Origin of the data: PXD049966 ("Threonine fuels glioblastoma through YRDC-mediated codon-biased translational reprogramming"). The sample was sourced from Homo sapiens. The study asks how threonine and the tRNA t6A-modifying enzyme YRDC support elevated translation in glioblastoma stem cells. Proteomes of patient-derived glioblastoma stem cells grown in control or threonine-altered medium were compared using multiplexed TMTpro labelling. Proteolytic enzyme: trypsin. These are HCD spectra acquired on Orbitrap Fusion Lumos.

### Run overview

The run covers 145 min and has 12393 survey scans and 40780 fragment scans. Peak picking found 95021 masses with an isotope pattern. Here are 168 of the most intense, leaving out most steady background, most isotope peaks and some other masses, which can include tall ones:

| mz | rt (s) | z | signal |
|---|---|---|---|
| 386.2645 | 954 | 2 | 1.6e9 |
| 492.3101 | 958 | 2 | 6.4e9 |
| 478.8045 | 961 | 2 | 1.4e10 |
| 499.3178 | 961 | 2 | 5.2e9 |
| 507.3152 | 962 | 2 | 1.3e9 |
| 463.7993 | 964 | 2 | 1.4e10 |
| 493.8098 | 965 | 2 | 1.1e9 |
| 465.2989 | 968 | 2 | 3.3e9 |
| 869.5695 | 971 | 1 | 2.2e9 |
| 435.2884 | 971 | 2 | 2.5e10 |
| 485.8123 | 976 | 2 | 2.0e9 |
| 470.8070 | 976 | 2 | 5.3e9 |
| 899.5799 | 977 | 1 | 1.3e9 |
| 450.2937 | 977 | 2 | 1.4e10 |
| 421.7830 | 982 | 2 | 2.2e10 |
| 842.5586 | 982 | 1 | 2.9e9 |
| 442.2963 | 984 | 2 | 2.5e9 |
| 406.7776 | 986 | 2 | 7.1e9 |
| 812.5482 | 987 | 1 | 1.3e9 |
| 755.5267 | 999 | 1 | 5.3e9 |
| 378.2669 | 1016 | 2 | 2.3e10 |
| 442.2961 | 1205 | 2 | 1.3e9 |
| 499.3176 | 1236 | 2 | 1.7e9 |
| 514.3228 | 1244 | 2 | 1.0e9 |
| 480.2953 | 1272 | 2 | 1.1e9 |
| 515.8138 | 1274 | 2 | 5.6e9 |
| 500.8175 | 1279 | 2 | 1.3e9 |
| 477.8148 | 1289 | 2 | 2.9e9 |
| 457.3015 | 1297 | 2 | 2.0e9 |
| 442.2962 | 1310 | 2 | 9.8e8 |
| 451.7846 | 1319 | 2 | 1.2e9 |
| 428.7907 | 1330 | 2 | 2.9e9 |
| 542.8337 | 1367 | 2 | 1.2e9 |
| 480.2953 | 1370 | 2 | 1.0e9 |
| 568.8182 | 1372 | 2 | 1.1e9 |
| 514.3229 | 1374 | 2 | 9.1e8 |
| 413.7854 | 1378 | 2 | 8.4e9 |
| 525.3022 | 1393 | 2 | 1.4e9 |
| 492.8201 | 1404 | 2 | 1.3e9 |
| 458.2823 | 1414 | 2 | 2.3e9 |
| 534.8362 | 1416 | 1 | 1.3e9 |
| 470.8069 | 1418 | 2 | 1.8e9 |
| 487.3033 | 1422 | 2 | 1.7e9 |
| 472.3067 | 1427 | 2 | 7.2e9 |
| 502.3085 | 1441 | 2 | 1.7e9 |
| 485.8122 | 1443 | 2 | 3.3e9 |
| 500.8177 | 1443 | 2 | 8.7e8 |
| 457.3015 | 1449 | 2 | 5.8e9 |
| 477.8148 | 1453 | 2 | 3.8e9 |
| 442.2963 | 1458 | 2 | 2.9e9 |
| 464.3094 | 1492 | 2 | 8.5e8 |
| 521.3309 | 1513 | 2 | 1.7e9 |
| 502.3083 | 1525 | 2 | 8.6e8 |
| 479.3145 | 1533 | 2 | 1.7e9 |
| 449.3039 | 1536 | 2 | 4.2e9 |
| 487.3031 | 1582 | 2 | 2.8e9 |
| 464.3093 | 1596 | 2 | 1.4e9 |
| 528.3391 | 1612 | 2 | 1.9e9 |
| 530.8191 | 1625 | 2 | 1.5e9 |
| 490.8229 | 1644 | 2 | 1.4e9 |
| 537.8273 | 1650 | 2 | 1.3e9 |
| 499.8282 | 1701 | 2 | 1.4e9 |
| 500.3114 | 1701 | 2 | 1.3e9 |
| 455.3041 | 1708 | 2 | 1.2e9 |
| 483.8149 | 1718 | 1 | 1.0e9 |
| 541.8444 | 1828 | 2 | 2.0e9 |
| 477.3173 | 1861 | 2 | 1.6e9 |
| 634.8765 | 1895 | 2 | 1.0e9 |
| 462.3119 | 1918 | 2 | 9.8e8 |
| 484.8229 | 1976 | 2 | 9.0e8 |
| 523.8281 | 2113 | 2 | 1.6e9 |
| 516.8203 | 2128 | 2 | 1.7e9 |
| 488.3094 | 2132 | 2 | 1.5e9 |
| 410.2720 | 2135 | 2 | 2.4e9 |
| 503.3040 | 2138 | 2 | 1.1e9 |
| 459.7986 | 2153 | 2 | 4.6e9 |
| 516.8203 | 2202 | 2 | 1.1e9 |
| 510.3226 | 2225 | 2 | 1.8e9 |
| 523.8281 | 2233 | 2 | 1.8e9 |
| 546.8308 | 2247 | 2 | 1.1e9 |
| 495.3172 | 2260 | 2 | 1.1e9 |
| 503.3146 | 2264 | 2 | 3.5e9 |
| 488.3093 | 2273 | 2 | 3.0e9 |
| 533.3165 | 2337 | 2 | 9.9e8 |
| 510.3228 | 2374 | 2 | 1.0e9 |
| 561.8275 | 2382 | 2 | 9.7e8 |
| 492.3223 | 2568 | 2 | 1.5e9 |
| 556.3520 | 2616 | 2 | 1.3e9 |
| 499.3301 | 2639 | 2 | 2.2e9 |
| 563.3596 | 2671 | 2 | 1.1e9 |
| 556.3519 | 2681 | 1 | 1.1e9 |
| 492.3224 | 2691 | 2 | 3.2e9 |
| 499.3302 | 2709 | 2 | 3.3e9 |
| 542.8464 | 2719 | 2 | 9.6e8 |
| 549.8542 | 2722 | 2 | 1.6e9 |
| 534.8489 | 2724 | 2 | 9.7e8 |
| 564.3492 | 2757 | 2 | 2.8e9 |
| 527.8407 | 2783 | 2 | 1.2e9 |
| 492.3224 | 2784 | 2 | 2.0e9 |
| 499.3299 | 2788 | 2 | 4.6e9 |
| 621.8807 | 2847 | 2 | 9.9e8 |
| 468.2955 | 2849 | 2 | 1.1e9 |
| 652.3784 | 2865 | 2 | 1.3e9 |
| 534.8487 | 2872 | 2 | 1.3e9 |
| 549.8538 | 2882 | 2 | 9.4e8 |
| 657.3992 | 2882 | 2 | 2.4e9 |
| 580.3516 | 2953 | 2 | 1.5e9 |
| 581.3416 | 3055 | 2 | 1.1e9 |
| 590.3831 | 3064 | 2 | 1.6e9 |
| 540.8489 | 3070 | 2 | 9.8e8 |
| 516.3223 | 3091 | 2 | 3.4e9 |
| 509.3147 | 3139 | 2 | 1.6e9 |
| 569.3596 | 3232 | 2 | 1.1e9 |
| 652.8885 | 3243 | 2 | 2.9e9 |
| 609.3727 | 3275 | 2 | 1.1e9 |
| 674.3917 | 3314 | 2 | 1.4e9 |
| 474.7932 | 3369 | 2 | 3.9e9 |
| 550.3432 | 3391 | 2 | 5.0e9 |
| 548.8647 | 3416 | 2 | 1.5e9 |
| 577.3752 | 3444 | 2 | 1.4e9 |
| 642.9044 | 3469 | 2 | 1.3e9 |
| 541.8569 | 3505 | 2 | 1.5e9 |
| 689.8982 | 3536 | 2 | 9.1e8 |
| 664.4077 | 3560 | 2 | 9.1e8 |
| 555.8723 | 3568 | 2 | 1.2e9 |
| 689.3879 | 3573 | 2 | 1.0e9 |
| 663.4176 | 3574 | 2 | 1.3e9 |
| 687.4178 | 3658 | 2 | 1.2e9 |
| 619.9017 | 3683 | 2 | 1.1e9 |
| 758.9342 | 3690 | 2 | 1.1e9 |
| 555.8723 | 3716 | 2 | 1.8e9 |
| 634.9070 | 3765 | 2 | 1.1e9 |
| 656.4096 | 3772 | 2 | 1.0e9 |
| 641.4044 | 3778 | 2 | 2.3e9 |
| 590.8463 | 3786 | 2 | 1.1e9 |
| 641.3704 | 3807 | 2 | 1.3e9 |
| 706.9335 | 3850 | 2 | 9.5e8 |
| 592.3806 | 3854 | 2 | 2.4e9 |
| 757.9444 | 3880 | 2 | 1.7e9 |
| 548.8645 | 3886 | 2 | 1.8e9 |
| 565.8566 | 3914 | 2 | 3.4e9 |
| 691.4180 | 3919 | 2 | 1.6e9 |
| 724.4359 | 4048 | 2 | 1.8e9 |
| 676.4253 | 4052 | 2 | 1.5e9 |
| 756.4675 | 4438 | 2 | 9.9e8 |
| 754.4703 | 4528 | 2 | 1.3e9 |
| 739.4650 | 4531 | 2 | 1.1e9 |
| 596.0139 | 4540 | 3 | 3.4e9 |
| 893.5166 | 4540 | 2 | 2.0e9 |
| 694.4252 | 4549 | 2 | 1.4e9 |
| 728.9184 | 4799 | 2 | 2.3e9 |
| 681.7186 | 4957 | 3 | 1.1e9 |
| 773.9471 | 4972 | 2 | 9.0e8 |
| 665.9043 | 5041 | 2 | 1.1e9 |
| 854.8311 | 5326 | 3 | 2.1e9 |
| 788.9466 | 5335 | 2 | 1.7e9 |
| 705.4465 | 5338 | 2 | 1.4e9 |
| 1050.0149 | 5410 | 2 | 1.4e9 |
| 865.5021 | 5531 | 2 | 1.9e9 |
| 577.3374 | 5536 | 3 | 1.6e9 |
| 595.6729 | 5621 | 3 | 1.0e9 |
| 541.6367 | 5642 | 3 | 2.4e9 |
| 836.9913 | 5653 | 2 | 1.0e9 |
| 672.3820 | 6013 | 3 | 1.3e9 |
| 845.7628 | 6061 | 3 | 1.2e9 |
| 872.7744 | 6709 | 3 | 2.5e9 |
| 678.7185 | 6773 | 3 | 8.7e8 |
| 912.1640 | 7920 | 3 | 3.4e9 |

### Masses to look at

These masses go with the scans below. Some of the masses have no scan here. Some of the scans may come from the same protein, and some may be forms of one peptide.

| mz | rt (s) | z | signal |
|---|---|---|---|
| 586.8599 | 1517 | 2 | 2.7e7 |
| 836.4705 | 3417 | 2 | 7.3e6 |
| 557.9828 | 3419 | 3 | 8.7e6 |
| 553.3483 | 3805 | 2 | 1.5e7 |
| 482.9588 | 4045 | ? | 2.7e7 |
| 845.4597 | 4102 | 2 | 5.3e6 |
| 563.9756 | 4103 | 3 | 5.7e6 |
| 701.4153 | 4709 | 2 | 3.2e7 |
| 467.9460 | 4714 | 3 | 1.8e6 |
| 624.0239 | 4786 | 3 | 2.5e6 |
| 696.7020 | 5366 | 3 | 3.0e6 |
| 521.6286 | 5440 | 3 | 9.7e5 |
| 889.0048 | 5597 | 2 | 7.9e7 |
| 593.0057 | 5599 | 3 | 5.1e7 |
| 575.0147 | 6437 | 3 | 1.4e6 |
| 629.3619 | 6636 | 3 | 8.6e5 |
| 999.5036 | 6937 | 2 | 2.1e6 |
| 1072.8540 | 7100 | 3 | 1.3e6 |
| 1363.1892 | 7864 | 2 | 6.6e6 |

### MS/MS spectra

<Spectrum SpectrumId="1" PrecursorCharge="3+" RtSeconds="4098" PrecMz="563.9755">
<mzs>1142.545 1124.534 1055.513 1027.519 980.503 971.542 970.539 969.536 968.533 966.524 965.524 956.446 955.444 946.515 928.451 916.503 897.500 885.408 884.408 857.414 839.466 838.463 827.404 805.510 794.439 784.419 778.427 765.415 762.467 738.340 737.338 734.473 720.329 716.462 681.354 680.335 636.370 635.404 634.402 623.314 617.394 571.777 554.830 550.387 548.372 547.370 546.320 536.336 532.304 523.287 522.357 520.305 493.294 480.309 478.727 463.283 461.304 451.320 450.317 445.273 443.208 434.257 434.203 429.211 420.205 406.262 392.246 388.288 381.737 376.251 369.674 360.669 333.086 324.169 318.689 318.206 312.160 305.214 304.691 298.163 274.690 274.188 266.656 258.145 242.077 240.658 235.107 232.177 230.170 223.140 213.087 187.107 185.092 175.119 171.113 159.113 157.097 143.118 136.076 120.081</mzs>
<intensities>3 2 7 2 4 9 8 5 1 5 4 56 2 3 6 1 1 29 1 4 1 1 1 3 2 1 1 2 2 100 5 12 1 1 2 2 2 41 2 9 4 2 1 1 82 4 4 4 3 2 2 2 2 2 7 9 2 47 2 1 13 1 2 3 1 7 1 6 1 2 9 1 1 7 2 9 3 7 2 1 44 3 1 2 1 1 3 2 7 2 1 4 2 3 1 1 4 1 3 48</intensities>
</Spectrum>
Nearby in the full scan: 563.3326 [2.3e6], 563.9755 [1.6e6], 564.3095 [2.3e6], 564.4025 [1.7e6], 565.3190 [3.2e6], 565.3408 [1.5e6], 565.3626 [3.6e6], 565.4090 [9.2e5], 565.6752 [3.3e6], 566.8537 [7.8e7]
Candidate peptides:
#1 [+304.2071]-TGC[+57.0215]DFAVSPK[+304.2071] - very strong
Ions assigned:
  120.081 imm. F
  143.118 internal-AV-CO
  157.097 internal-SP-CO
  159.113 internal-VS-CO
  171.113 internal-AV
  185.092 internal-SP
  187.107 internal-VS
  258.145 internal-AVS
  274.690 y2^2
  305.214 whole tag
  318.206 y3^2
  333.086 internal-GC[+57.0215]D
  406.262 b1
  445.273 b2-H2O
  451.320 y1
  463.283 b2
  548.372 y2
  617.394 y3-H2O
  623.314 b3
  635.404 y3
  716.462 y4-H2O
  720.329 b4-H2O
  734.473 y4
  738.340 b4
  805.510 y5
  857.414 a5
  885.408 b5
  928.451 a6
  956.446 b6
  1027.519 a7
  1055.513 b7
  1124.534 b8-H2O
  1142.545 b8

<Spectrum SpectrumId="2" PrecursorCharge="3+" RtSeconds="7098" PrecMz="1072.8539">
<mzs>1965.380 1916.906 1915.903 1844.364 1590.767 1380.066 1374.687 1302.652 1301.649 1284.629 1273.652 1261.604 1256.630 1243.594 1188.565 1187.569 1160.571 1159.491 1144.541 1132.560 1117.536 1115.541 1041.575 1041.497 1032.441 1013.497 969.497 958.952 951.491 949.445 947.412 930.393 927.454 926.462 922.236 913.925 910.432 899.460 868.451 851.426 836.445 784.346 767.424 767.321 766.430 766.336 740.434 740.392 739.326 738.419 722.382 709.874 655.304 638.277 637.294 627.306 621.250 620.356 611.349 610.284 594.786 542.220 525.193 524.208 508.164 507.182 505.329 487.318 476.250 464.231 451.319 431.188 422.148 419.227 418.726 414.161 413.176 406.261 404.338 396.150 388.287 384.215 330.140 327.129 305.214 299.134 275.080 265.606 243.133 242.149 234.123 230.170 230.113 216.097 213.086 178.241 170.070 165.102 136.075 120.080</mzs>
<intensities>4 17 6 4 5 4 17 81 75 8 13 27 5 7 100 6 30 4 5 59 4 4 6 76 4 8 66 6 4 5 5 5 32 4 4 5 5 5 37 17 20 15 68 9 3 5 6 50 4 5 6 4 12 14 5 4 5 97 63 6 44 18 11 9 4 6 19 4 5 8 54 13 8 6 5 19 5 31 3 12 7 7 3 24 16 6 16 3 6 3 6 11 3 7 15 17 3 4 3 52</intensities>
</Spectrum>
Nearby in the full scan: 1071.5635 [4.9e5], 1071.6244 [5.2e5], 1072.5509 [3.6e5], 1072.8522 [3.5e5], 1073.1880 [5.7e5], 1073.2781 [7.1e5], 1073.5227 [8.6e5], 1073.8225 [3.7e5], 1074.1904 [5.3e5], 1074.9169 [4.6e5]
Candidate peptides:
#1 [+304.2071]-TVDFC[+57.0215]NFIPDNSQLEYTQEC[+57.0215]K[+304.2071] - very strong
Ions assigned:
  120.080 imm. F
  136.075 imm. Y
  213.086 internal-PD
  216.097 internal-SQ
  230.113 internal-TQ
  242.149 internal-QL
  243.133 internal-LE
  275.080 internal-C[+57.0215]N
  305.214 whole tag
  327.129 internal-PDN
  330.140 internal-NSQ
  406.261 b1
  414.161 internal-PDNS
  422.148 internal-FC[+57.0215]N
  451.319 y1
  476.250 y5-H2O^2
  487.318 b2-H2O
  505.329 b2
  542.220 internal-PDNSQ
  611.349 y2
  620.356 b3
  655.304 internal-PDNSQL
  722.382 y3-H2O
  740.392 y3
  767.424 b4
  851.426 y4-NH3
  868.451 y4
  899.460 a5
  927.454 b5
  949.445 y13-H2O^2
  951.491 y5-H2O
  969.497 y5
  1013.497 a6
  1041.497 b6
  1115.541 y6-NH3
  1132.560 y6
  1160.571 a7
  1188.565 b7
  1243.594 y7-H2O
  1261.604 y7
  1273.652 a8
  1284.629 b8-NH3
  1301.649 b8
  1302.652 b8+i
  1374.687 y8
  1915.903 y13

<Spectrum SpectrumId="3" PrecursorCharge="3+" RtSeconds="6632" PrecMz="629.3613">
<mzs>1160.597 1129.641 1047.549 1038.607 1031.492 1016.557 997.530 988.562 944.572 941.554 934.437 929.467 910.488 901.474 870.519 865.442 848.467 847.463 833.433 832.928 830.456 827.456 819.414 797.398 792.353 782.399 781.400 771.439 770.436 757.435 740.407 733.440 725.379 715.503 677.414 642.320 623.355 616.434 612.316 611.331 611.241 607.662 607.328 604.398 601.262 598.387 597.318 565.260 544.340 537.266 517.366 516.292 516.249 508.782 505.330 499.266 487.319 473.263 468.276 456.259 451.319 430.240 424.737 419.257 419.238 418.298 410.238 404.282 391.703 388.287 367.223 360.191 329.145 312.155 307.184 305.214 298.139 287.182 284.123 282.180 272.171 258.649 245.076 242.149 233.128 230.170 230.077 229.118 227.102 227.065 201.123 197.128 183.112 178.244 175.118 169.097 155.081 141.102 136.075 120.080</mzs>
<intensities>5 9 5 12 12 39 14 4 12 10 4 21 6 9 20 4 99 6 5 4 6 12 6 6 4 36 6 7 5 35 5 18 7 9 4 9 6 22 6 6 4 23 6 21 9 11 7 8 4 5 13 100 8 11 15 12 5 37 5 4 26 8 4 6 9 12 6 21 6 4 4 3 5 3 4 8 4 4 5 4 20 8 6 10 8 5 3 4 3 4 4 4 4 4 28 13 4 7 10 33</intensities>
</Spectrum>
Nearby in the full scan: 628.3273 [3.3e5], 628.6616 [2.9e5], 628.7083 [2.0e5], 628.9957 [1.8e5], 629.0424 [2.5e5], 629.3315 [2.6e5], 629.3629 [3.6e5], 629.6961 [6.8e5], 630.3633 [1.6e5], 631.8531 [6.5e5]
Candidate peptides:
#1 [+304.2071]-VTVEDPALQIPPFR - very strong
Ions assigned:
  120.080 imm. F
  141.102 internal-PA-CO
  169.097 internal-PA
  175.118 y1
  183.112 internal-TV-H2O
  201.123 internal-TV
  227.065 internal-ED-H2O
  229.118 internal-VE
  242.149 internal-LQ
  245.076 internal-ED
  258.649 y4^2
  282.180 internal-PAL
  284.123 internal-DPA
  305.214 whole tag
  404.282 b1
  410.238 internal-PALQ
  419.238 y3
  487.319 b2-H2O
  499.266 y4-NH3
  505.330 b2
  516.292 y4
  604.398 b3
  623.355 precursor-H2O^3
  733.440 b4
  740.407 y6-NH3
  757.435 y6
  830.456 b5-H2O
  848.467 b5
  870.519 y7
  941.554 y8
  988.562 a7
  1016.557 b7
  1038.607 y9
  1129.641 b8

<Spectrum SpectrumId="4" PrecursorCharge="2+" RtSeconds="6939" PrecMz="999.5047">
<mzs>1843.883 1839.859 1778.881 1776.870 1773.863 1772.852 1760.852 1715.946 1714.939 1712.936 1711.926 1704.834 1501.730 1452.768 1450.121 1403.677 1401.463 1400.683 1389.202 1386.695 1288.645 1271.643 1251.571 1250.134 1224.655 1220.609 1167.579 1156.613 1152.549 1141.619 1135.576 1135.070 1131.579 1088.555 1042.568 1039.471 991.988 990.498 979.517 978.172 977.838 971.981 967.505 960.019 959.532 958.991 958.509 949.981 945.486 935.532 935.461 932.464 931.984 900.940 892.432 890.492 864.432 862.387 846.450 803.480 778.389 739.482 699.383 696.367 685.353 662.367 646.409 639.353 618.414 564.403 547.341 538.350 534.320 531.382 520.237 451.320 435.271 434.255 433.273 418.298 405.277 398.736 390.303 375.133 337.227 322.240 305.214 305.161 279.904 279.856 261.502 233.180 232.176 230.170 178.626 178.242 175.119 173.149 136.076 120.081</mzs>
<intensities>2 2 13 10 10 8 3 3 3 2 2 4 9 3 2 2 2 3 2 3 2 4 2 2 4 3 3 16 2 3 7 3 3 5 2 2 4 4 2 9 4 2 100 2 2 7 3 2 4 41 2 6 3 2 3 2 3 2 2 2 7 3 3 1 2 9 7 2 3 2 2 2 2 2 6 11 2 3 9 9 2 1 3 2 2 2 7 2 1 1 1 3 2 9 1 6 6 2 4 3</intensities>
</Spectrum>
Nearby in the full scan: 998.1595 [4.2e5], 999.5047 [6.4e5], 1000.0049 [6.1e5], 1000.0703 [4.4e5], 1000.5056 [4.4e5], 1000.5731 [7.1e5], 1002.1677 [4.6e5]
Candidate peptides:
#1 [+304.2071]-QTEDNM[+15.9949]LFYTIFR - strong
Ions assigned:
  120.081 imm. F
  136.076 imm. Y
  175.119 y1
  305.161 y2-NH3
  305.214 whole tag
  405.277 a1
  433.273 b1
  435.271 y3
  534.320 b2
  699.383 y5
  778.389 b4
  846.450 y6
  864.432 a5
  892.432 b5
  959.532 y7
  967.505 precursor-CH4SO^2
  990.498 precursor-H2O^2
  1039.471 b6
  1042.568 y8-CH4SO
  1088.555 y8-H2O
  1152.549 b7
  1156.613 y9-CH4SO
  1220.609 y9
  1271.643 y10-CH4SO
  1400.683 y11-CH4SO
  1501.730 y12-CH4SO

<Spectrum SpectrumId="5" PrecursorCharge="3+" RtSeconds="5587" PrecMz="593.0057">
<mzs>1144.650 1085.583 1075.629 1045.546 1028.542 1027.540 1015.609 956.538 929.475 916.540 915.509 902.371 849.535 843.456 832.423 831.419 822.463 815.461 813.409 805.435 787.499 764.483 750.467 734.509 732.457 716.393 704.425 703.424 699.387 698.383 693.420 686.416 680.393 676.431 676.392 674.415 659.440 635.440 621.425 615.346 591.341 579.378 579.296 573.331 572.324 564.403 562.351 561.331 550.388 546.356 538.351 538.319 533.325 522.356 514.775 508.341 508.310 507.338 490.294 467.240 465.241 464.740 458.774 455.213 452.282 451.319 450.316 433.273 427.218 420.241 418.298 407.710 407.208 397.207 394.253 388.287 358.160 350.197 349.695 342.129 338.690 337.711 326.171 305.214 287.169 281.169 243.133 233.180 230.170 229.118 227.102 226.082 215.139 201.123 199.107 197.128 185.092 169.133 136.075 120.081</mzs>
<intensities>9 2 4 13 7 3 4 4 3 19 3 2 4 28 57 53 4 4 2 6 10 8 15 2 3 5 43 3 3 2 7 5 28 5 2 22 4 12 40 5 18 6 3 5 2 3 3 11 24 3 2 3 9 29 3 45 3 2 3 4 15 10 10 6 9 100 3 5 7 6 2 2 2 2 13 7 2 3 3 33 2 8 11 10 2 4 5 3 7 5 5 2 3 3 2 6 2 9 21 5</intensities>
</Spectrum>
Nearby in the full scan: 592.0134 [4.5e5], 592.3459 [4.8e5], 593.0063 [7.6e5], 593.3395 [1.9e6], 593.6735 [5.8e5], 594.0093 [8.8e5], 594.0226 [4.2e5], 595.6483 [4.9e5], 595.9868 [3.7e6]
Candidate peptides:
#1 [+304.2071]-FYTDPVEAVK[+304.2071] - very strong
Ions assigned:
  120.081 imm. F
  136.075 imm. Y
  305.214 whole tag
  326.171 internal-PVE
  397.207 internal-PVEA
  451.319 y1
  452.282 b1
  550.388 y2
  615.346 b2
  621.425 y3
  698.383 b3-H2O
  716.393 b3
  732.457 y4-H2O
  750.467 y4
  813.409 b4-H2O
  831.419 b4
  849.535 y5
  1027.540 b6
  1144.650 y8-H2O
Likely co-fragmented peptide: [+304.2071]-DIFYIENQK[+304.2071], 3+, precursor 593.34. Ions: b2 533.325, y2 579.378, b3 680.393, y3 693.420, y4 822.463, b4 843.456, b5 956.538, b6 1085.583

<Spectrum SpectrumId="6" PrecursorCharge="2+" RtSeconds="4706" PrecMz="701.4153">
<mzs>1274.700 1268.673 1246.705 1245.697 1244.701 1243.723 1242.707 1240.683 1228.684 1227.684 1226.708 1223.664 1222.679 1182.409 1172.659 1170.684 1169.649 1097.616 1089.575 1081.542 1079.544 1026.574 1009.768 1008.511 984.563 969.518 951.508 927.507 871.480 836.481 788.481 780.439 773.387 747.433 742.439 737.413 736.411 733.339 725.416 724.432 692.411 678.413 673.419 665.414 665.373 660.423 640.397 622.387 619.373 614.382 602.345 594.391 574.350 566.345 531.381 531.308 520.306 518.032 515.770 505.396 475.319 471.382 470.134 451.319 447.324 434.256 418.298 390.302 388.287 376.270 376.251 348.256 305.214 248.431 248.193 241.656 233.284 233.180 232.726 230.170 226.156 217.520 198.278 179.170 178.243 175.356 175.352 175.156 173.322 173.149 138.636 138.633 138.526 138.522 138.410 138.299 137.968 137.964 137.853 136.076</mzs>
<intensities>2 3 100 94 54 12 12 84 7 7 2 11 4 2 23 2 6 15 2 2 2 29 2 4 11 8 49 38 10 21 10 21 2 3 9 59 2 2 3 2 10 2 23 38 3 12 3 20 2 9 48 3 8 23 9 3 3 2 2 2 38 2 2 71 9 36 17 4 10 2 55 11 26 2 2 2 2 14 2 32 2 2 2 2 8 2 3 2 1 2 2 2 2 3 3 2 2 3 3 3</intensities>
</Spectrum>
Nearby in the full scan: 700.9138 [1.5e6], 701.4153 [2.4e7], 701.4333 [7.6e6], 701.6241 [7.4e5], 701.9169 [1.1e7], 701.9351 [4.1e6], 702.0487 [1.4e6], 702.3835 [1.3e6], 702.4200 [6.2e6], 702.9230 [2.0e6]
Candidate peptides:
#1 [+304.2071]-AVFDVDK[+304.2071] - very strong
Ions assigned:
  305.214 whole tag
  348.256 a1
  376.251 b1
  447.324 a2
  451.319 y1
  475.319 b2
  566.345 y2
  594.391 a3
  622.387 b3
  665.414 y3
  692.411 precursor-H2O^2
  737.413 b4
  780.439 y4
  836.481 b5
  927.507 y5
  951.508 b6
  1026.574 y6

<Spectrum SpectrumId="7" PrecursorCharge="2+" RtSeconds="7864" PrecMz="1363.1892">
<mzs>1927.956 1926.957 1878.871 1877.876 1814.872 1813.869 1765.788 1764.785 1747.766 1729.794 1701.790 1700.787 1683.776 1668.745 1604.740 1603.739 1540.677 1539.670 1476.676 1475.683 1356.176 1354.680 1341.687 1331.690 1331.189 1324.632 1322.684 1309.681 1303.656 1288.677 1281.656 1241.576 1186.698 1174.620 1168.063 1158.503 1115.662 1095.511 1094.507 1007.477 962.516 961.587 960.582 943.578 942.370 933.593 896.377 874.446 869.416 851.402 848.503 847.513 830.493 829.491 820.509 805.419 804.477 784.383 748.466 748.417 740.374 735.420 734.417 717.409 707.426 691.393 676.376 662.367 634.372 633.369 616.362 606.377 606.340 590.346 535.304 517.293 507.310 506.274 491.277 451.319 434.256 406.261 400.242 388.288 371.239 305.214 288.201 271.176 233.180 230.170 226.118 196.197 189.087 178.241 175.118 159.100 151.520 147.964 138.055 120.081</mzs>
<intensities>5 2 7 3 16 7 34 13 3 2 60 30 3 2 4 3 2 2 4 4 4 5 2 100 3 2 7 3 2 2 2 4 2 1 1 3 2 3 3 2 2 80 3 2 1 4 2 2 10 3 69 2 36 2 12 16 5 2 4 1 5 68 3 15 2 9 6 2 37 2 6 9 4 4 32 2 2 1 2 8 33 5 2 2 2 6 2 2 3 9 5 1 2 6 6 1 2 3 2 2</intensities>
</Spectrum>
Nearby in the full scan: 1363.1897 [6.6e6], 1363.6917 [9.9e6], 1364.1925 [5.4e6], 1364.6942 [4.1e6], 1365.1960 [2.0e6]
Candidate peptides:
#1 [+304.2071]-ETVTILPGASFFSSDESFAM[+15.9949]IR - very strong
Ions assigned:
  120.081 imm. F
  175.118 y1
  226.118 internal-PGA
  271.176 y2-NH3
  288.201 y2
  305.214 whole tag
  371.239 y3-CH4SO
  406.261 a1
  434.256 b1
  506.274 y4
  507.310 a2
  517.293 b2-H2O
  535.304 b2
  606.377 a3
  616.362 b3-H2O
  634.372 b3
  676.376 y6-CH4SO
  707.426 a4
  717.409 b4-H2O
  735.420 b4
  740.374 y6
  805.419 y7-CH4SO
  820.509 a5
  830.493 b5-H2O
  848.503 b5
  851.402 y7-H2O
  869.416 y7
  933.593 a6
  943.578 b6-H2O
  961.587 b6
  1007.477 y9-CH4SO
  1094.507 y10-CH4SO
  1095.511 y10-CH4SO+i
  1115.662 b8
  1158.503 y10
  1186.698 b9
  1241.576 y11-CH4SO
  1331.189 precursor-CH4SO^2
  1354.680 precursor-NH3^2
  1475.683 y13-CH4SO
  1476.676 y13-CH4SO+i
  1539.670 y13
  1540.677 y13+i
  1603.739 y15-CH4SO
  1604.740 y15-CH4SO+i
  1700.787 y16-CH4SO
  1701.790 y16-CH4SO+i
  1747.766 y16-NH3
  1764.785 y16
  1813.869 y17-CH4SO
  1877.876 y17
  1878.871 y17+i
  1926.957 y18-CH4SO
  1927.956 y18-CH4SO+i

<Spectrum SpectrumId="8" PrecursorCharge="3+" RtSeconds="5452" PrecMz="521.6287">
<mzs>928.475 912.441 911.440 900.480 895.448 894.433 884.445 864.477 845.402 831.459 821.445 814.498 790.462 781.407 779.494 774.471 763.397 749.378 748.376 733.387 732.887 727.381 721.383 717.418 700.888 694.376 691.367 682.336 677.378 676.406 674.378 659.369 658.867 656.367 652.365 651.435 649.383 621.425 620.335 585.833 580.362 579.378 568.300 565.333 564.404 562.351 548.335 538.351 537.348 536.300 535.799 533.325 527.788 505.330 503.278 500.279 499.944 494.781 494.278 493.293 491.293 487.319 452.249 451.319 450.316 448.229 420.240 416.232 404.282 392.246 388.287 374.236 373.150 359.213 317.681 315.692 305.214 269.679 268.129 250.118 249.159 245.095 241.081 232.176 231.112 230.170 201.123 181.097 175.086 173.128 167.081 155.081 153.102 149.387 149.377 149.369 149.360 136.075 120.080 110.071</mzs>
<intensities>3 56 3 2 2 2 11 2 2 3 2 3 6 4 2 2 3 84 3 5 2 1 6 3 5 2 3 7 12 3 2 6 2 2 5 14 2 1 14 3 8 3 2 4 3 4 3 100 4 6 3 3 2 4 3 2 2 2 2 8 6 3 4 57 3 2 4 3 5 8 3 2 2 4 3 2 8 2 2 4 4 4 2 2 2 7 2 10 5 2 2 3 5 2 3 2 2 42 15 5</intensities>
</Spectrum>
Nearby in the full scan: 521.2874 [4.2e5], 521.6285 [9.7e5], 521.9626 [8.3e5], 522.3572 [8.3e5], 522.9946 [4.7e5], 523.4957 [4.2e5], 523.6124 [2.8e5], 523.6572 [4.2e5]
Candidate peptides:
#1 [+304.2071]-WEEYISK[+304.2071] - very strong
Ions assigned:
  136.075 imm. Y
  173.128 internal-IS-CO
  201.123 internal-IS
  269.679 y2^2
  305.214 whole tag
  451.319 y1
  491.293 b1
  527.788 y6-H2O^2
  538.351 y2
  620.335 b2
  651.435 y3
  721.383 a3
  749.378 b3
  814.498 y4
  884.445 a4
  894.433 b4-H2O
  912.441 b4

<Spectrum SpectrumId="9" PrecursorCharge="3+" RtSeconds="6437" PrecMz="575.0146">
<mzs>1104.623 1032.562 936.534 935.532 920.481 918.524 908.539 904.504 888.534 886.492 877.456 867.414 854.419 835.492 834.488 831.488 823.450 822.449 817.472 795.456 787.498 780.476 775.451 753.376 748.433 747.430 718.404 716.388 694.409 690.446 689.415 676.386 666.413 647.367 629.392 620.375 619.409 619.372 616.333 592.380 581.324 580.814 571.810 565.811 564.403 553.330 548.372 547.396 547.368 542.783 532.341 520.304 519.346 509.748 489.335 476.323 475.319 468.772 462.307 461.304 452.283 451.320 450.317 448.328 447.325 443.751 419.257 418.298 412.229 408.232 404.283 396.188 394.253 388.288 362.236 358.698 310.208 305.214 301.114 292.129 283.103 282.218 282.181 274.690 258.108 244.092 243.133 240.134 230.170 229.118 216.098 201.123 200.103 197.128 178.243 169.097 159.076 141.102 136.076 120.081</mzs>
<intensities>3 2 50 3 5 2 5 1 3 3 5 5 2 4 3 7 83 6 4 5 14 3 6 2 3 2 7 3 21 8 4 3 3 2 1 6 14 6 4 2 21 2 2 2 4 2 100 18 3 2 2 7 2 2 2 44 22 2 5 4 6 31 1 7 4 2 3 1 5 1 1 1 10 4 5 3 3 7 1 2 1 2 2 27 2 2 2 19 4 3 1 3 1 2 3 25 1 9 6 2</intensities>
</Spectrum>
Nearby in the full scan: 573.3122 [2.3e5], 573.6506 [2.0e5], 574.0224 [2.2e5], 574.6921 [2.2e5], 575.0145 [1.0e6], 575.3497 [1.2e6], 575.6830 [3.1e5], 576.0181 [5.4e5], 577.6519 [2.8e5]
Candidate peptides:
#1 [+304.2071]-FEIELPAAPK[+304.2071] - very strong
Ions assigned:
  120.081 imm. F
  141.102 internal-PA-CO
  169.097 internal-PA
  240.134 internal-PAA
  243.133 internal-EI
  274.690 y2^2
  282.181 internal-LPA
  305.214 whole tag
  310.208 y3^2
  394.253 y5^2
  451.320 y1
  452.283 b1
  548.372 y2
  553.330 a2
  581.324 b2
  619.409 y3
  666.413 a3
  690.446 y4
  694.409 b3
  787.498 y5
  795.456 a4
  823.450 b4
  908.539 a5
  918.524 b5-H2O
  936.534 b5
  1104.623 b7

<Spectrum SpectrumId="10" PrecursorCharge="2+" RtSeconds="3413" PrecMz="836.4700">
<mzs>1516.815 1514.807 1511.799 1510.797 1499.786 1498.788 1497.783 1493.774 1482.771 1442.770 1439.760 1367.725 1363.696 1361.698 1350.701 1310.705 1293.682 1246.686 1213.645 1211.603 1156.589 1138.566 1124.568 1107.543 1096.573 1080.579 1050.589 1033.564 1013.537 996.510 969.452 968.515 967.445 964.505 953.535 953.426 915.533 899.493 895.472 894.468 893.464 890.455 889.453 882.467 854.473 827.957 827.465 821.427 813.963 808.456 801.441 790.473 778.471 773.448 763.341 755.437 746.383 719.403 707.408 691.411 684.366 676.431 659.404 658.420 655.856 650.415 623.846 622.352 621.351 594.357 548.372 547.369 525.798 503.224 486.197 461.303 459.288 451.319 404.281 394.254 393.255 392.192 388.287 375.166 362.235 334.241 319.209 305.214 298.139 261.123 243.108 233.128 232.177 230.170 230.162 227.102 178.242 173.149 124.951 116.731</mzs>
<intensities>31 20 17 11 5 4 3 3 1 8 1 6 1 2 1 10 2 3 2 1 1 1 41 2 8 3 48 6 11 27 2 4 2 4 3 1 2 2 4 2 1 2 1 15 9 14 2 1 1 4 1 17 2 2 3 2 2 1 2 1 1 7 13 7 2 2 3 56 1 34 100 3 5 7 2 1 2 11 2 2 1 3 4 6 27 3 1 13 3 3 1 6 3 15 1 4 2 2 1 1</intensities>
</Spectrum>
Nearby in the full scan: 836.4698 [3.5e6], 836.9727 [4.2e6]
Candidate peptides:
#1 [+304.2071]-GPYPYNQPK[+304.2071] - very strong
Ions assigned:
  233.128 internal-PY-CO
  243.108 internal-NQ
  261.123 internal-PY
  305.214 whole tag
  334.241 a1
  362.235 b1
  375.166 internal-PYN
  451.319 y1
  459.288 b2
  503.224 internal-PYNQ
  525.798 y6^2
  548.372 y2
  594.357 a3
  622.352 b3
  655.856 y8^2
  658.420 y3-H2O
  659.404 y3-NH3
  676.431 y3
  691.411 a4
  719.403 b4
  763.341 internal-PYPYNQ
  773.448 y4-NH3
  790.473 y4
  827.465 precursor-H2O^2
  827.957 precursor-NH3^2
  854.473 a5
  882.467 b5
  953.535 y5
  968.515 a6
  996.510 b6
  1033.564 y6-NH3
  1050.589 y6
  1096.573 a7
  1107.543 b7-NH3
  1124.568 b7
  1213.645 y7
  1293.682 y8-NH3
  1310.705 y8

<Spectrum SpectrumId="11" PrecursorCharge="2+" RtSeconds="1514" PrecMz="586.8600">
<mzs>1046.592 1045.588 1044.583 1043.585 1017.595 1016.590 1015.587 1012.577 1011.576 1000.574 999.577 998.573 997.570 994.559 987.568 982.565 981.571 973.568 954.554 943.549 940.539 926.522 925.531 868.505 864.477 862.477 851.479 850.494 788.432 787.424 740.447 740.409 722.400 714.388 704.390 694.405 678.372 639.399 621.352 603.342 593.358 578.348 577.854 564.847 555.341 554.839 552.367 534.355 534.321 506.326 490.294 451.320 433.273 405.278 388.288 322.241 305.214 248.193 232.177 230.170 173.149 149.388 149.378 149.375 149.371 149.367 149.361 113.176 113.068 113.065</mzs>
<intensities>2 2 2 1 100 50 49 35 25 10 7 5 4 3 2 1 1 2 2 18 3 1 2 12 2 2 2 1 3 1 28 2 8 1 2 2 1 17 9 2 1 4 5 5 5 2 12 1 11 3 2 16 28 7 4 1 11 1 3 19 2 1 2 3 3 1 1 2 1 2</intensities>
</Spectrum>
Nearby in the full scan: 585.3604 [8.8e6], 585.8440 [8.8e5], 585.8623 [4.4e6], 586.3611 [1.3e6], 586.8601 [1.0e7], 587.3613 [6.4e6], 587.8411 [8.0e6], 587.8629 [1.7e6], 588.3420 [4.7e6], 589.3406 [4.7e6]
Candidate peptides: unknown

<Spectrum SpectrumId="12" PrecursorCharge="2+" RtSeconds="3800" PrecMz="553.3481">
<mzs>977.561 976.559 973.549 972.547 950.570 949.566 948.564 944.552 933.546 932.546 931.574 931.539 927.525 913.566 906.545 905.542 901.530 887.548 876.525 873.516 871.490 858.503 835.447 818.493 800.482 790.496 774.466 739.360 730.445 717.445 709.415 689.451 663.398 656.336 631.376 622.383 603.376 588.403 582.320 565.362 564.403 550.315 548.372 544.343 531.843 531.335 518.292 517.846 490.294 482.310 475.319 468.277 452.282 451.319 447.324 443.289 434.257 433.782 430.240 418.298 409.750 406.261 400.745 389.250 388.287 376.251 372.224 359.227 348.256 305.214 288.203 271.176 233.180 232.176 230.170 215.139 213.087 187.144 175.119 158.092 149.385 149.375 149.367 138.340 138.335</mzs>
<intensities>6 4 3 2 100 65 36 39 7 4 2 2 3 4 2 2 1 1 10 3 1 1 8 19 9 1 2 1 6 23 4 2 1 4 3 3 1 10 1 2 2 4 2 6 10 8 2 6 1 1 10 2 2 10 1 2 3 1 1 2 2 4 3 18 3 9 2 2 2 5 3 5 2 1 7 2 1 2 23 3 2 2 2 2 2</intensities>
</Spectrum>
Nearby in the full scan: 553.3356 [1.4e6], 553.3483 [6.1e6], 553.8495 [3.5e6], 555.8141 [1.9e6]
Candidate peptides:
#1 [+304.2071]-AVLETIR - very strong
Ions assigned:
  158.092 y1-NH3
  175.119 y1
  271.176 y2-NH3
  288.203 y2
  305.214 whole tag
  348.256 a1
  372.224 y3-NH3
  376.251 b1
  389.250 y3
  447.324 a2
  475.319 b2
  518.292 y4
  544.343 precursor-H2O^2
  588.403 b3
  631.376 y5
  689.451 a4
  717.445 b4
  730.445 y6
  790.496 a5
  800.482 b5-H2O
  818.493 b5
  913.566 b6-H2O
  931.574 b6

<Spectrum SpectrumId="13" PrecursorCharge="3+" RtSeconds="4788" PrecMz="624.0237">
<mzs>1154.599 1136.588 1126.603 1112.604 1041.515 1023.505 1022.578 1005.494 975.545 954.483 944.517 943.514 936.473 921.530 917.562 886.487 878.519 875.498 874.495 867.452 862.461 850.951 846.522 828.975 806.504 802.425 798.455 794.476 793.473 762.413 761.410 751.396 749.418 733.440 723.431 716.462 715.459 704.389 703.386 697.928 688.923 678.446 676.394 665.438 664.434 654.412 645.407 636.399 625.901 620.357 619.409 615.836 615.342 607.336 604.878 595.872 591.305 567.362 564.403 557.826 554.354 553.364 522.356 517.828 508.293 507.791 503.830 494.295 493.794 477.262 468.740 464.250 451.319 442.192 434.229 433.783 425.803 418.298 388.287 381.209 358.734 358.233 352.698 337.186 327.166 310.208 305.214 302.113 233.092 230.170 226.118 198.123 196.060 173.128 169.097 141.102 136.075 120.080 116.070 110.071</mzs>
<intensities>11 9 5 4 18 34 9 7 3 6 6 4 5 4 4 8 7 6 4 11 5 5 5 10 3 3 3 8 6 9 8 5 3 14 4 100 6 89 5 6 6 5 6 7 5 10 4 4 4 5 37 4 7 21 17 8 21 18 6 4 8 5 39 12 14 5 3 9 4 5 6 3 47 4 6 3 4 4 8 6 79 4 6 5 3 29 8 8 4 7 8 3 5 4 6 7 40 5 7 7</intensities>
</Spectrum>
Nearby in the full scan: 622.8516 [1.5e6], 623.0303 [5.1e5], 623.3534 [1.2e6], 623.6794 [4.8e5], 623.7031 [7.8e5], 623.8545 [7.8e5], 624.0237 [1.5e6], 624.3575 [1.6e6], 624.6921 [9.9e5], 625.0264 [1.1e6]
Candidate peptides:
#1 [+304.2071]-GDGGLYSSLPPAK[+304.2071] - very strong
Ions assigned:
  136.075 imm. Y
  141.102 internal-PA-CO
  169.097 internal-PA
  305.214 whole tag
  310.208 y3^2
  358.734 y4^2
  451.319 y1
  477.262 b2
  493.794 y7-NH3^2
  522.356 y2
  591.305 b4
  619.409 y3
  676.394 a5
  704.389 b5
  716.462 y4
  867.452 b6
  936.473 b7-H2O
  954.483 b7
  1023.505 b8-H2O
  1041.515 b8
  1126.603 a9
  1136.588 b9-H2O
  1154.599 b9
Likely co-fragmented peptide: [+304.2071]-STNPGISIGDVAK[+304.2071], 3+, precursor 623.03. Ions: b3 607.336, b5 761.410, y5 793.473, b6 874.495

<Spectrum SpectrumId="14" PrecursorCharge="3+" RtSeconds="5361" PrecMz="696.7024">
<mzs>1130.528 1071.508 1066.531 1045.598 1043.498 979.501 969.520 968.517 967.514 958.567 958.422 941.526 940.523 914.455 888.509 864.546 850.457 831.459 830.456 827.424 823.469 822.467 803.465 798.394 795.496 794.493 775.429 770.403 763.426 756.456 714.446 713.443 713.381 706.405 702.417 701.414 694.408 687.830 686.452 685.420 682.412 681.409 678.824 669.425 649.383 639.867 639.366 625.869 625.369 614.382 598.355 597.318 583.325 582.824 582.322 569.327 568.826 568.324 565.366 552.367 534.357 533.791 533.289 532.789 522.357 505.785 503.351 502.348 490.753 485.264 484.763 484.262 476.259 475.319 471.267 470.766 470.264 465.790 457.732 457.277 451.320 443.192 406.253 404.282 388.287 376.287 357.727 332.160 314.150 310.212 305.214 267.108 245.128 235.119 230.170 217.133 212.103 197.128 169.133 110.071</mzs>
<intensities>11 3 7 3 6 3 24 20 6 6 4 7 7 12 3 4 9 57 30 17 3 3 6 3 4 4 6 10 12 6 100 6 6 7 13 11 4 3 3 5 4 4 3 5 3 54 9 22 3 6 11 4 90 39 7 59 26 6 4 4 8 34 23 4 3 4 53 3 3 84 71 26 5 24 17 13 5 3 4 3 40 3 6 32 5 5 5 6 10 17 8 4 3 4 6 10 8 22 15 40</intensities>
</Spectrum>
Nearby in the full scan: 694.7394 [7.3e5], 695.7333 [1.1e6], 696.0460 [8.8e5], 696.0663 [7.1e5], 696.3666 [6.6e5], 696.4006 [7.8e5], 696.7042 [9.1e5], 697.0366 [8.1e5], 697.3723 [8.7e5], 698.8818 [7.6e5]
Candidate peptides:
#1 [+304.2071]-VVPNPFSESGGDM[+15.9949]K[+304.2071] - very strong
Ions assigned:
  305.214 whole tag
  314.150 internal-PFS-H2O
  332.160 internal-PFS
  376.287 a1
  404.282 b1
  451.320 y1
  457.732 y6^2
  503.351 b2
  534.357 y2-CH4SO
  598.355 y2
  649.383 y3-CH4SO
  678.824 y10-H2O^2
  686.452 a4
  687.830 y10^2
  706.405 y4-CH4SO
  713.381 y3
  714.446 b4
  763.426 y5-CH4SO
  770.403 y4
  827.424 y5
  850.457 y6-CH4SO
  914.455 y6
  958.567 b6
  979.501 y7-CH4SO
  1043.498 y7
  1045.598 b7
  1066.531 y8-CH4SO
  1130.528 y8
Likely co-fragmented peptide: [+304.2071]-FLEQQNQVLETK[+304.2071], 3+, precursor 695.73. Ions: y2 552.367, b2 565.366, y3 681.409, b3 694.408, y4 794.493, b4 822.467

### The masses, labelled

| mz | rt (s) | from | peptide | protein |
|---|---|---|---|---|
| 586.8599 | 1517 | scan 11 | not assigned | - |
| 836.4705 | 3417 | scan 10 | [+304.2071]-GPYPYNQPK[+304.2071] | AQR |
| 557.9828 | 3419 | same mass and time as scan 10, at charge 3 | [+304.2071]-GPYPYNQPK[+304.2071] | AQR |
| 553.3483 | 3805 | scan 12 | [+304.2071]-AVLETIR | AQR (or a close relative) |
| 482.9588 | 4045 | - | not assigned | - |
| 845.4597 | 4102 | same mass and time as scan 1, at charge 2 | [+304.2071]-TGC[+57.0215]DFAVSPK[+304.2071] | OXCT1 |
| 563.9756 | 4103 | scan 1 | [+304.2071]-TGC[+57.0215]DFAVSPK[+304.2071] | OXCT1 |
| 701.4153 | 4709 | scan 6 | [+304.2071]-AVFDVDK[+304.2071] | OXCT1 |
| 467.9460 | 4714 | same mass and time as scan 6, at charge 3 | [+304.2071]-AVFDVDK[+304.2071] | OXCT1 |
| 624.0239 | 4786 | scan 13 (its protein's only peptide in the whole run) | [+304.2071]-GDGGLYSSLPPAK[+304.2071] | NGFR (rests on one peptide) |
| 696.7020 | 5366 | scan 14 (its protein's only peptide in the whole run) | [+304.2071]-VVPNPFSESGGDM[+15.9949]K[+304.2071] | LIG3 (rests on one peptide) |
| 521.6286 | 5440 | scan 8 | [+304.2071]-WEEYISK[+304.2071] | AQR |
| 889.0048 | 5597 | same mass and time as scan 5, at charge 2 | [+304.2071]-FYTDPVEAVK[+304.2071] | OXCT1 |
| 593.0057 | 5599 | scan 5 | [+304.2071]-FYTDPVEAVK[+304.2071] | OXCT1 |
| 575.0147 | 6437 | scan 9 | [+304.2071]-FEIELPAAPK[+304.2071] | RMC1 |
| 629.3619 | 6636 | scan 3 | [+304.2071]-VTVEDPALQIPPFR | AQR |
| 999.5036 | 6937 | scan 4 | [+304.2071]-QTEDNM[+15.9949]LFYTIFR | RMC1 |
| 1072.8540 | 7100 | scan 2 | [+304.2071]-TVDFC[+57.0215]NFIPDNSQLEYTQEC[+57.0215]K[+304.2071] | RMC1 |
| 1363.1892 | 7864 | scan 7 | [+304.2071]-ETVTILPGASFFSSDESFAM[+15.9949]IR | OXCT1 |

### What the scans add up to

- Scans 1, 5, 6 and 7: 4 peptides of Succinyl-CoA:3-ketoacid coenzyme A transferase 1, mitochondrial (OXCT1, P55809). These scans cover residues 42-51, 369-390, 474-480 and 502-511 of its 520 residues.
- Scans 2, 4 and 9: 3 peptides of Regulator of MON1-CCZ1 complex (RMC1, Q96DM3). These scans cover residues 87-107, 193-202 and 602-614 of its 657 residues.
- Scans 3, 8, 10 and 12: 4 peptides of RNA helicase aquarius (AQR, O60306). These scans cover residues 668-674, 735-748, 788-796 and 944-950 of its 1485 residues. 1 of the peptides could also come from a close relative.